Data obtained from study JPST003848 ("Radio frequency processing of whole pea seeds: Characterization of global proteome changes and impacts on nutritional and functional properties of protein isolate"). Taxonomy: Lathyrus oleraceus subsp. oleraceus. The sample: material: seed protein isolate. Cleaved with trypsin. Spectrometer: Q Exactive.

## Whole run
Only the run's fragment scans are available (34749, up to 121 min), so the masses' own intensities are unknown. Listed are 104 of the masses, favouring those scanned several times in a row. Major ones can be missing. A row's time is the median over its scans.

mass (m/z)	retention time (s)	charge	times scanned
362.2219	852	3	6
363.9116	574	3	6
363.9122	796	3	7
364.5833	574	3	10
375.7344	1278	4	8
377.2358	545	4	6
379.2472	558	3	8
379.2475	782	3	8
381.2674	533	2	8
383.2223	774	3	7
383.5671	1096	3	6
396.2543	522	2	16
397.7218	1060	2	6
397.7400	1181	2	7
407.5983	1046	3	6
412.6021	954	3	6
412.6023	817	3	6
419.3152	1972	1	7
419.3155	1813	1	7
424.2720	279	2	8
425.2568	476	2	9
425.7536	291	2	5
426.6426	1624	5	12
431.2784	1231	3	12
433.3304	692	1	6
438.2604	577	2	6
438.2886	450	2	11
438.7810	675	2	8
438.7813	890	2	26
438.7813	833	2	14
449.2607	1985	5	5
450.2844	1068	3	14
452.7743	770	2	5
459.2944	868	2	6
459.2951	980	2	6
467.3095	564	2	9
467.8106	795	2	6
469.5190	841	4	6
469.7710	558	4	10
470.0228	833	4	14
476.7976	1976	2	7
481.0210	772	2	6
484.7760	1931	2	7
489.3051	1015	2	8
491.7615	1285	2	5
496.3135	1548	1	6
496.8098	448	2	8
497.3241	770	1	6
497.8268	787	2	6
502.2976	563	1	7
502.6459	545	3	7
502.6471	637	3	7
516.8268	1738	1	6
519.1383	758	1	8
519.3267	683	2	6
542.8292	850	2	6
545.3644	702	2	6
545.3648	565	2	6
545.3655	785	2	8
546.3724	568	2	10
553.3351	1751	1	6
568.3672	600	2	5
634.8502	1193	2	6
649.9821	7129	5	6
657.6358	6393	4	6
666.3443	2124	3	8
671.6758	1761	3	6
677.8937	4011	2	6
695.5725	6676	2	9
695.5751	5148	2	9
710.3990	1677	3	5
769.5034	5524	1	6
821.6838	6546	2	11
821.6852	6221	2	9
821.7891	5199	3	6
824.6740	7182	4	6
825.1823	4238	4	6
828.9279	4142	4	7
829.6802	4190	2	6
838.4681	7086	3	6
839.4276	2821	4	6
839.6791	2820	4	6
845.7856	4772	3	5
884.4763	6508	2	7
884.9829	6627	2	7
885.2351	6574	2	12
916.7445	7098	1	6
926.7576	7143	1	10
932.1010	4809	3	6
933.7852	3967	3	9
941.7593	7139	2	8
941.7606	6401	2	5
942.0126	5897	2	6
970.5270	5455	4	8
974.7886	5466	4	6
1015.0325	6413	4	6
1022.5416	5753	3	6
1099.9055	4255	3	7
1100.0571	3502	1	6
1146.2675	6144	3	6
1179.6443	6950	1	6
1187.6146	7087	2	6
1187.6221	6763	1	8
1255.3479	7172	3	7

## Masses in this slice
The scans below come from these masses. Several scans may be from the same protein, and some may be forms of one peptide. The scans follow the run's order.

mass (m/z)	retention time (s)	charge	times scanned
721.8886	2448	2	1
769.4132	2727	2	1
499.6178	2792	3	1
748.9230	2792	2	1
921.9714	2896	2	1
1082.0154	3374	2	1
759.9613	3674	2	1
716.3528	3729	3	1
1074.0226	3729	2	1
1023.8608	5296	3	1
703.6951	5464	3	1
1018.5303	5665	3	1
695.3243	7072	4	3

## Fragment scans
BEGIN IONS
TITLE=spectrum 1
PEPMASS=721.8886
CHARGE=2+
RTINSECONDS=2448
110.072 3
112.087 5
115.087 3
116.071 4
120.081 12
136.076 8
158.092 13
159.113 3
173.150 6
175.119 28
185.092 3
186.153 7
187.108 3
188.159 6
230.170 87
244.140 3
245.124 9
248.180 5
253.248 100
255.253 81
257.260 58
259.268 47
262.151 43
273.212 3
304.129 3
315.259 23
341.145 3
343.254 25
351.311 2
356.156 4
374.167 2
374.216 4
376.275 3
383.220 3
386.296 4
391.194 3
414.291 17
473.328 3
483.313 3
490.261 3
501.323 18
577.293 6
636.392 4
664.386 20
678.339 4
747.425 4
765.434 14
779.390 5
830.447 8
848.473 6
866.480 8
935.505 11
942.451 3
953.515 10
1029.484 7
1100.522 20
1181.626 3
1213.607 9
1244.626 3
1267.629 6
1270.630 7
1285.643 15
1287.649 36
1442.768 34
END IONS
Top hit: [+229.1629]-LASYTTSVESR, very high, 99%
Labelled peaks: 112.09 = imm. R-NH3; 136.08 = imm. Y; 158.09 = y1-NH3+; 175.12 = y1+; 230.17 = whole tag; 244.14 = y2-H2O+; 245.12 = y2-NH3+; 262.15 = y2+; 315.26 = a1+; 343.25 = b1+; 374.17 = y3-NH3+; 386.30 = a2+; 391.19 = y3+; 414.29 = b2+; 473.33 = a3+; 483.31 = b3-H2O+; 490.26 = y4+; 501.32 = b3+; 577.29 = y5+; 636.39 = a4+; 664.39 = b4+; 678.34 = y6+; 747.43 = b5-H2O+; 765.43 = b5+; 779.39 = y7+; 848.47 = b6-H2O+; 866.48 = b6+; 935.51 = b7-H2O+; 942.45 = y8+; 953.52 = b7+; 1029.48 = y9+; 1100.52 = y10+; 1181.63 = b9+; 1442.77 = precursor+

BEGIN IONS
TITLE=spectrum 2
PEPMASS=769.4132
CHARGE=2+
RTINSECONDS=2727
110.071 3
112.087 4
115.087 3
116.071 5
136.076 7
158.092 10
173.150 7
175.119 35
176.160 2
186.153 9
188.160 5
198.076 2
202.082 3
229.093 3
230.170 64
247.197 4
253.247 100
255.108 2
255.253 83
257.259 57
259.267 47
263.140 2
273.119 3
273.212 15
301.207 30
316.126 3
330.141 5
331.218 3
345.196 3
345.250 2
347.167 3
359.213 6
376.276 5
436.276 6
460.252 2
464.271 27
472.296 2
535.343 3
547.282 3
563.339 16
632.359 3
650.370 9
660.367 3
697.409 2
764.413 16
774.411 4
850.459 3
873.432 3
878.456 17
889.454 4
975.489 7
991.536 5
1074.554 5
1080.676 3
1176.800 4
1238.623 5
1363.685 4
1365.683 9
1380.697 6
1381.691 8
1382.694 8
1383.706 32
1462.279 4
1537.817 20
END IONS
Top hit: [+229.1629]-AYVSNNLSLGDR, very high, 99%
Labelled peaks: 112.09 = imm. R-NH3; 136.08 = imm. Y; 158.09 = y1-NH3+; 175.12 = y1+; 230.17 = whole tag; 273.12 = y2-NH3+; 273.21 = a1+; 301.21 = b1+; 316.13 = int SNN; 330.14 = y3-NH3+; 347.17 = y3+; 436.28 = a2+; 460.25 = y4+; 464.27 = b2+; 535.34 = a3+; 547.28 = y5+; 563.34 = b3+; 632.36 = b4-H2O+; 650.37 = b4+; 660.37 = y6+; 764.41 = b5+; 774.41 = y7+; 850.46 = a6+; 878.46 = b6+; 975.49 = y9+; 991.54 = b7+; 1074.55 = y10+; 1537.82 = precursor+

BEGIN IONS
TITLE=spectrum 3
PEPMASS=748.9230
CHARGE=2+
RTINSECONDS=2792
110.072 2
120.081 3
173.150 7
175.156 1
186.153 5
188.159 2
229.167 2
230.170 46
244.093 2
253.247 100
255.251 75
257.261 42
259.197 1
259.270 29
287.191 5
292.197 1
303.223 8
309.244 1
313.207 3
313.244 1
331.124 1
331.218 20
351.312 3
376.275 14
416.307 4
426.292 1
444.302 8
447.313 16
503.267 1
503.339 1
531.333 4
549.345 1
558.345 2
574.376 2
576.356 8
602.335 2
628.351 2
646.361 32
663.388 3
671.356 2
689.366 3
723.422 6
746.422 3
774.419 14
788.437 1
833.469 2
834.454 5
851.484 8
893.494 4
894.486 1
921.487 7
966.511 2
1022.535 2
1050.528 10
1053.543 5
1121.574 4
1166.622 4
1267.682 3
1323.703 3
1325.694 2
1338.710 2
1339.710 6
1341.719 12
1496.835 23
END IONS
Top hit: [+229.1629]-TLSDQFEAK[+229.1629], very high, 99%
Labelled peaks: 120.08 = imm. F; 230.17 = whole tag; 303.22 = a1+; 331.12 = int SDQ; 331.22 = b1+; 376.28 = y1+; 416.31 = a2+; 426.29 = b2-H2O+; 444.30 = b2+; 447.31 = y2+; 503.34 = a3+; 531.33 = b3+; 558.35 = y3-H2O+; 576.36 = y3+; 628.35 = b4-H2O+; 646.36 = b4+; 723.42 = y4+; 746.42 = a5+; 774.42 = b5+; 833.47 = y5-H2O+; 834.45 = y5-NH3+; 851.48 = y5+; 893.49 = a6+; 921.49 = b6+; 966.51 = y6+; 1022.54 = a7+; 1050.53 = b7+; 1053.54 = y7+; 1121.57 = b8+; 1166.62 = y8+; 1496.84 = precursor+

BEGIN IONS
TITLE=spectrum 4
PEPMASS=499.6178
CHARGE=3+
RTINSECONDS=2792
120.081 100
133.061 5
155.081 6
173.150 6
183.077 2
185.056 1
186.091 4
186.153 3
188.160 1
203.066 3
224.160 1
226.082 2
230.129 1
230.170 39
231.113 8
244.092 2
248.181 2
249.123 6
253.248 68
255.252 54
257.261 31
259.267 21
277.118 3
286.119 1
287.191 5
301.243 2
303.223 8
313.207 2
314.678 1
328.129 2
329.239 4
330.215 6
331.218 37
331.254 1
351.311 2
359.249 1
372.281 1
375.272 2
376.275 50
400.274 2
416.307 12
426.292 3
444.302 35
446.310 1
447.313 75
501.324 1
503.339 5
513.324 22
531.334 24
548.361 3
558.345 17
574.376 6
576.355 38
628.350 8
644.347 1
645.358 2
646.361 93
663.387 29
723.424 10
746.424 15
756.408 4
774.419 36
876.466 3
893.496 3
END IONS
The same neutral mass as scan 3, in a different charge state and at about the same time. Shared peaks include that scan's b2+, b3+, b4+, b5+, y1+, y2+, y3+ and y4+.
Top hit: [+229.1629]-TLSDQFEAK[+229.1629], very high, 99%
Labelled peaks: 120.08 = imm. F; 185.06 = int SD-H2O; 203.07 = int SD; 224.16 = y2++; 230.17 = whole tag; 244.09 = int DQ; 249.12 = int FE-CO; 277.12 = int FE; 303.22 = a1+; 331.22 = b1+; 359.25 = y1-NH3+; 376.28 = y1+; 416.31 = a2+; 426.29 = b2-H2O+; 444.30 = b2+; 447.31 = y2+; 503.34 = a3+; 513.32 = b3-H2O+; 531.33 = b3+; 558.35 = y3-H2O+; 576.36 = y3+; 628.35 = b4-H2O+; 646.36 = b4+; 723.42 = y4+; 746.42 = a5+; 756.41 = b5-H2O+; 774.42 = b5+

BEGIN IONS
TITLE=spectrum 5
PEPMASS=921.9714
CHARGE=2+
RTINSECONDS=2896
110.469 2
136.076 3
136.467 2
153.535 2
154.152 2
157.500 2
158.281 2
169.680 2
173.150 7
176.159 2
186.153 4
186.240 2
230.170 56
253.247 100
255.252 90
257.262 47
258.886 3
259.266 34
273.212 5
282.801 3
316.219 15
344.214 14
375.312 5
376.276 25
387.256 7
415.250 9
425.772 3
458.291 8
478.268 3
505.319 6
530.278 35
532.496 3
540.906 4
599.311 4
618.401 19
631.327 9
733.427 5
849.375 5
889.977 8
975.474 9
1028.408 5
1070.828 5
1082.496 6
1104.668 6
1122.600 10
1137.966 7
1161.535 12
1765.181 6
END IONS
Top hit: [+229.1629]-NADTM[+15.9949]NFADIEK[+229.1629], very high, 99%
Labelled peaks: 230.17 = whole tag; 316.22 = a1+; 344.21 = b1+; 376.28 = y1+; 387.26 = a2+; 415.25 = b2+; 505.32 = y2+; 530.28 = b3+; 618.40 = y3+; 631.33 = b4+; 733.43 = y4+; 975.47 = b7-CH4SO+; 1161.54 = b9-CH4SO+

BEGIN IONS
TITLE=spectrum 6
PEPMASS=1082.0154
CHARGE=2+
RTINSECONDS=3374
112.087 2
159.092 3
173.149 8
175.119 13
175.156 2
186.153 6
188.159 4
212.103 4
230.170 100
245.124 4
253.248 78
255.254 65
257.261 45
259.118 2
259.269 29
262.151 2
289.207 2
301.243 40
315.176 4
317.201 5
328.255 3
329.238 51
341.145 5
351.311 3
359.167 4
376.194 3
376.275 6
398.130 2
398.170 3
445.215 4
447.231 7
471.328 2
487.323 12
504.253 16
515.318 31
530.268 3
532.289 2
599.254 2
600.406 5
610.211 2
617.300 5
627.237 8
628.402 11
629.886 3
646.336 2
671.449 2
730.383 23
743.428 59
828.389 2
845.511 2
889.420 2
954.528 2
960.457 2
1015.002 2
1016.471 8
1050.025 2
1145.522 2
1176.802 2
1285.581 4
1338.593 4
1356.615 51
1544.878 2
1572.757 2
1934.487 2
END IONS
Top hit: [+229.1629]-VWLDPNEGNDISM[+15.9949]ANSR, high, 90%
Labelled peaks: 112.09 = imm. R-NH3; 159.09 = imm. W; 175.12 = y1+; 230.17 = whole tag; 245.12 = y2-NH3+; 262.15 = y2+; 301.24 = a1+; 329.24 = b1+; 341.15 = int PNE; 359.17 = y3-NH3+; 376.19 = y3+; 398.17 = int PNEG; 447.23 = y4+; 487.32 = a2+; 515.32 = b2+; 530.27 = y5-CH4SO+; 600.41 = a3+; 617.30 = y6-CH4SO+; 627.24 = int PNEGND; 628.40 = b3+; 730.38 = y7-CH4SO+; 743.43 = b4+; 954.53 = b6+; 1016.47 = y10-CH4SO+; 1050.03 = precursor-CH4SO++; 1145.52 = y11-CH4SO+; 1356.62 = y13-CH4SO+

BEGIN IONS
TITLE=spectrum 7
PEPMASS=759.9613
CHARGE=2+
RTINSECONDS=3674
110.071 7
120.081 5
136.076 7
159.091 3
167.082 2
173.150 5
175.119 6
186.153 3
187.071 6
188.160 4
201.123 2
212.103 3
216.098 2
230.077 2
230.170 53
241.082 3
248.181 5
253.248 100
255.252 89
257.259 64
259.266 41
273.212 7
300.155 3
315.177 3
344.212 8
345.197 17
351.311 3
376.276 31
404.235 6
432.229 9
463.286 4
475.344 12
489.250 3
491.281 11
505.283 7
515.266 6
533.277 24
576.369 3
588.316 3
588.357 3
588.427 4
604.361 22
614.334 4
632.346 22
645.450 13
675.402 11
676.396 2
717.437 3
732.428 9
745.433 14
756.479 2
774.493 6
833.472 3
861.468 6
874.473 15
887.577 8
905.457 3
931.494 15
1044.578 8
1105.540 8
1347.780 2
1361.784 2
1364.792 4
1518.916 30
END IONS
Top hit: [+229.1629]-DSTVLEGLVK[+229.1629], very high, 99%
Labelled peaks: 230.17 = whole tag; 300.16 = int LEG; 345.20 = b1+; 376.28 = y1+; 404.24 = a2+; 432.23 = b2+; 475.34 = y2+; 505.28 = a3+; 515.27 = b3-H2O+; 533.28 = b3+; 588.43 = y3+; 614.33 = b4-H2O+; 632.35 = b4+; 645.45 = y4+; 717.44 = a5+; 745.43 = b5+; 756.48 = y5-H2O+; 774.49 = y5+; 874.47 = b6+; 887.58 = y6+; 931.49 = b7+; 1044.58 = b8+; 1518.92 = precursor+

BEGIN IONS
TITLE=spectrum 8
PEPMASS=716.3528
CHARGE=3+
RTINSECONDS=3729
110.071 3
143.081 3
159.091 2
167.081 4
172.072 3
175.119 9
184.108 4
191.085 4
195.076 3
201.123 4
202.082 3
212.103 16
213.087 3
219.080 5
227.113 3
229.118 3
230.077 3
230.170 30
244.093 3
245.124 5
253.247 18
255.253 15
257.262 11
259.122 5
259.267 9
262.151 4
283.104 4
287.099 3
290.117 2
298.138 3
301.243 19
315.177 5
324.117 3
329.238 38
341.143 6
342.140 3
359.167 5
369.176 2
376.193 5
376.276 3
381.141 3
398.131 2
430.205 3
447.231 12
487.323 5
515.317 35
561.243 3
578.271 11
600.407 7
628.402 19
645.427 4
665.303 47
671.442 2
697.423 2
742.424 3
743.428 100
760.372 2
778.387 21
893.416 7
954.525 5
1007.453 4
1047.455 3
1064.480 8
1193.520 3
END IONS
Compared with scan 6, this peptide measures about 15.98 Da lighter. The peaks in common include scan 6's b2+, b3+, b4+, b6+, y1+, y2+, y3+ and y4+.
Top hit: [+229.1629]-VWLDPNEGNDISMANSR, very high, 99%
Labelled peaks: 159.09 = imm. W; 172.07 = int GN; 175.12 = y1+; 184.11 = int PN-CO; 191.09 = int SM-CO; 201.12 = int IS; 202.08 = int NS; 212.10 = int PN; 213.09 = int DP; 219.08 = int SM; 229.12 = int LD; 230.08 = int ND; 230.17 = whole tag; 244.09 = int NE; 245.12 = y2-NH3+; 262.15 = y2+; 287.10 = int GND; 290.12 = int SMA; 301.24 = a1+; 329.24 = b1+; 341.14 = int PNE; 359.17 = y3-NH3+; 376.19 = y3+; 430.21 = y4-NH3+; 447.23 = y4+; 487.32 = a2+; 515.32 = b2+; 561.24 = y5-NH3+; 578.27 = y5+; 600.41 = a3+; 628.40 = b3+; 665.30 = y6+; 743.43 = b4+; 760.37 = y7-H2O+; 778.39 = y7+; 893.42 = y8+; 954.53 = b6+; 1007.45 = y9+; 1047.46 = y10-NH3+; 1064.48 = y10+; 1193.52 = y11+

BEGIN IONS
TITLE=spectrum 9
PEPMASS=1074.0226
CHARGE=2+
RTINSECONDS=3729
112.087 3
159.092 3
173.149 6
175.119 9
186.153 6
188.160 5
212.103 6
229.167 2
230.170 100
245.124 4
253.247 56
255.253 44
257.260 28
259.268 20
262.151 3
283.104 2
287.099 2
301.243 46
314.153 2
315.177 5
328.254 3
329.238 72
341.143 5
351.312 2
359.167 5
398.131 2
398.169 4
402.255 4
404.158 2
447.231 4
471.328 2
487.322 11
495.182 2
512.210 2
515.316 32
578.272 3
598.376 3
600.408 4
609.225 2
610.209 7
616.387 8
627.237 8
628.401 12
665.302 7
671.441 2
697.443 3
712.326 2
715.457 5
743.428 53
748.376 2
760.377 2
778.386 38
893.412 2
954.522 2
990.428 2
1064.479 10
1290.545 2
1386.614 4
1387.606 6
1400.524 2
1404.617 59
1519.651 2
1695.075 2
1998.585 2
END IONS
Same neutral mass as scan 8, at another charge and at about the same time. Shared peaks include scan 8's y1+, y2+, y4+, y5+, y6+, y7+, y8+ and y10+.
Top hit: [+229.1629]-VWLDPNEGNDISMANSR, very high, 99%
Labelled peaks: 112.09 = imm. R-NH3; 159.09 = imm. W; 175.12 = y1+; 212.10 = int PN; 230.17 = whole tag; 245.12 = y2-NH3+; 262.15 = y2+; 287.10 = int GND; 301.24 = a1+; 329.24 = b1+; 341.14 = int PNE; 359.17 = y3-NH3+; 398.17 = int PNEG; 404.16 = int SMAN; 447.23 = y4+; 487.32 = a2+; 512.21 = int PNEGN; 515.32 = b2+; 578.27 = y5+; 600.41 = a3+; 627.24 = int PNEGND; 628.40 = b3+; 665.30 = y6+; 743.43 = b4+; 760.38 = y7-H2O+; 778.39 = y7+; 893.41 = y8+; 954.52 = b6+; 990.43 = y9-NH3+; 1064.48 = y10+; 1290.55 = y12-NH3+; 1386.61 = y13-H2O+; 1387.61 = y13-H2O+ 13C; 1404.62 = y13+; 1519.65 = y14+

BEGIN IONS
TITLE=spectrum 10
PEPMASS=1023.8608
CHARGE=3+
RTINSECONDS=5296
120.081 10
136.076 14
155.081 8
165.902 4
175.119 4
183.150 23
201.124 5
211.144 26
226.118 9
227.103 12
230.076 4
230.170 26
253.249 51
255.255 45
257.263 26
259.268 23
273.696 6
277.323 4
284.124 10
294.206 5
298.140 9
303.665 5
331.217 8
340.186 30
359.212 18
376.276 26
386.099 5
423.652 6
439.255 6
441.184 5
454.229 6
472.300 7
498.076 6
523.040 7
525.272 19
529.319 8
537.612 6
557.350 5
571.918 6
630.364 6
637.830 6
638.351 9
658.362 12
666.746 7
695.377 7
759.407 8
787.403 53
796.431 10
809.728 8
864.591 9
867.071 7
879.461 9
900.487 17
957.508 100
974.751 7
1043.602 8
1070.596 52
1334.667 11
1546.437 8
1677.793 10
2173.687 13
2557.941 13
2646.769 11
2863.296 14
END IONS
Top hit: [+229.1629]-ELGEEIGIPIEVYGPEATM[+15.9949]TGIC[+45.9877]K[+229.1629], low, 45%; else [+229.1629]-ELGEEIGIPLEVYGPEATM[+15.9949]TGIC[+45.9877]K[+229.1629], low, 45%
The sequence fits with Ile and with Leu.
Labelled peaks (first sequence): 136.08 = imm. Y; 230.17 = whole tag; 284.12 = int GPE; 298.14 = int PEA; 331.22 = a1+; 340.19 = int PIE; 359.21 = b1+; 376.28 = y1+; 439.26 = int PIEV; 472.30 = b2+; 525.27 = y2+; 529.32 = b3+; 630.36 = a4+; 638.35 = y3+; 658.36 = b4+; 695.38 = y4+; 759.41 = a5+; 787.40 = b5+; 796.43 = y5+; 879.46 = y6-CH4SO+; 900.49 = b6+; 957.51 = b7+; 1070.60 = b8+; 1334.67 = y11-CH4SO+

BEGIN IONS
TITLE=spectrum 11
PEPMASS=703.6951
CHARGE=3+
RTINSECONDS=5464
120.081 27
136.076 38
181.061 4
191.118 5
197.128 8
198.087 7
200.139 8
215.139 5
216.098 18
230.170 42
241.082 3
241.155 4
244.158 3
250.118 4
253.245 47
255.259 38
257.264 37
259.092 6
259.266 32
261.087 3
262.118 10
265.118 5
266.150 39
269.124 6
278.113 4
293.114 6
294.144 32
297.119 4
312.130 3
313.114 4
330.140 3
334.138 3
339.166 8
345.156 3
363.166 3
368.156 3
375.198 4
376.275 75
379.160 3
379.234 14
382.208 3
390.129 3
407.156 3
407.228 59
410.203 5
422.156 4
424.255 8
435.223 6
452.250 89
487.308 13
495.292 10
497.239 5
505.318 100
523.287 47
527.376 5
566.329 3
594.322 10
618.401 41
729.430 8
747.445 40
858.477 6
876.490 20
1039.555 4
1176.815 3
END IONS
Top hit: [+229.1629]-EATDIPETM[+15.9949]EELEK[+229.1629], moderate, 80%
Labelled peaks: 230.17 = whole tag; 244.16 = y2-H2O++; 376.28 = y1+; 487.31 = y2-H2O+; 505.32 = y2+; 618.40 = y3+; 729.43 = y4-H2O+; 747.45 = y4+; 858.48 = y5-H2O+; 876.49 = y5+

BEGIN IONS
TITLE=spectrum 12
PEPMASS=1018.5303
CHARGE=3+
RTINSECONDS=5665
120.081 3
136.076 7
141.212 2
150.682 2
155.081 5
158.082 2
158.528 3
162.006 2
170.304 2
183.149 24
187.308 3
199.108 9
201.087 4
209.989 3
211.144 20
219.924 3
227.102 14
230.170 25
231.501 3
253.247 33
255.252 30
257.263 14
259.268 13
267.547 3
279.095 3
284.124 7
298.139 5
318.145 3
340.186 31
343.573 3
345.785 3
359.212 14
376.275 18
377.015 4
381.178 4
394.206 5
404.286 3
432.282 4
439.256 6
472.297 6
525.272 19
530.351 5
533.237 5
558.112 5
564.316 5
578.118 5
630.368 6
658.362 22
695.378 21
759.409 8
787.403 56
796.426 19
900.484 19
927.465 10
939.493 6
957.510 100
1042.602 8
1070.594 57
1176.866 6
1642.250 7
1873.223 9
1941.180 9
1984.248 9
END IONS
Top hit: [+229.1629]-ELGEEIGIPIEVYGPEATMTGIC[+45.9877]K[+229.1629], low, 45%; else [+229.1629]-ELGEEIGIPLEVYGPEATMTGIC[+45.9877]K[+229.1629], low, 45%
The sequence fits with Ile and with Leu.
Labelled peaks (first sequence): 136.08 = imm. Y; 155.08 = int GP; 183.15 = int IP-CO; 199.11 = int PE-CO; 201.09 = int EA; 211.14 = int IP; 227.10 = int PE; 230.17 = whole tag; 284.12 = int GPE; 298.14 = int PEA; 318.15 = int YGP; 340.19 = int PIE; 359.21 = b1+; 376.28 = y1+; 439.26 = int PIEV; 472.30 = b2+; 525.27 = y2+; 630.37 = a4+; 658.36 = b4+; 695.38 = y4+; 759.41 = a5+; 787.40 = b5+; 796.43 = y5+; 900.48 = b6+; 927.47 = y6+; 939.49 = b7-H2O+; 957.51 = b7+; 1042.60 = a8+; 1070.59 = b8+

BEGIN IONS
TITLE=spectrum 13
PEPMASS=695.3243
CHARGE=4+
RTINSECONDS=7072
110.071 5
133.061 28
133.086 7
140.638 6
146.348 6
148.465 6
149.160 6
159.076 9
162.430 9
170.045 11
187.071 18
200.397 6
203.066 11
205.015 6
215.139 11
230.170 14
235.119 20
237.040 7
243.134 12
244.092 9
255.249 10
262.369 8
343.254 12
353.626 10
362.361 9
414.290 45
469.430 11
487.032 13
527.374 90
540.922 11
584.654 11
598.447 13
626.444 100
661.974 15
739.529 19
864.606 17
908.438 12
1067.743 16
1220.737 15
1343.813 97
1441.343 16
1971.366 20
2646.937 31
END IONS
Top hit: unassigned

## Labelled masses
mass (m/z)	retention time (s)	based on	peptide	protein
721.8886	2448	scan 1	[+229.1629]-LASYTTSVESR	Protein DJ-1 B (A0A9D4X3Y5)
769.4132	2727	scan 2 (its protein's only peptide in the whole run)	[+229.1629]-AYVSNNLSLGDR	Eukaryotic translation initiation factor 3 subunit F (A0A9D4WTV4) (rests on one peptide)
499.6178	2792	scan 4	[+229.1629]-TLSDQFEAK[+229.1629]	Ribosomal protein L19 (A0A9D4XQP2)
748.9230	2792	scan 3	[+229.1629]-TLSDQFEAK[+229.1629]	Ribosomal protein L19 (A0A9D4XQP2)
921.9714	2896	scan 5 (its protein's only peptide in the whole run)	[+229.1629]-NADTM[+15.9949]NFADIEK[+229.1629]	dihydrolipoyllysine-residue succinyltransferase (A0A9D4Y522) (rests on one peptide)
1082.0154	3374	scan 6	[+229.1629]-VWLDPNEGNDISM[+15.9949]ANSR	Ribosomal protein L19 (A0A9D4XQP2)
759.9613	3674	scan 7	[+229.1629]-DSTVLEGLVK[+229.1629]	Protein DJ-1 B (A0A9D4X3Y5)
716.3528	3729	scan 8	[+229.1629]-VWLDPNEGNDISMANSR	Ribosomal protein L19 (A0A9D4XQP2)
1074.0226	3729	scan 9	[+229.1629]-VWLDPNEGNDISMANSR	Ribosomal protein L19 (A0A9D4XQP2)
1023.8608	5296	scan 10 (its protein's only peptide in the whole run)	[+229.1629]-ELGEEIGIPIEVYGPEATM[+15.9949]TGIC[+45.9877]K[+229.1629] (I or L uncertain)	ATP citrate synthase (A0A9D5BLA5) (rests on one peptide)
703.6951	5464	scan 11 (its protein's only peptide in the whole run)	[+229.1629]-EATDIPETM[+15.9949]EELEK[+229.1629] (uncertain)	NADH dehydrogenase (Ubiquinone) complex I, assembly factor 6 (A0A9D4YJ02), if the peptide is right (rests on one peptide)
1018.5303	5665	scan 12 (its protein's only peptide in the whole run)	[+229.1629]-ELGEEIGIPIEVYGPEATMTGIC[+45.9877]K[+229.1629] (I or L uncertain)	ATP citrate synthase (A0A9D5BLA5) (rests on one peptide)
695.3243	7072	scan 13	unlabelled	-

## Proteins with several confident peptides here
- Scans 1 and 7: 2 peptides of Protein DJ-1 B (KIW84_056706, A0A9D4X3Y5). These scans cover residues 128-137 and 178-188 of its 437 residues.
- Scans 3, 4, 6, 8 and 9: 2 peptides of Ribosomal protein L19 (KIW84_030949, A0A9D4XQP2). These scans cover residues 25-41 and 157-165 of its 222 residues.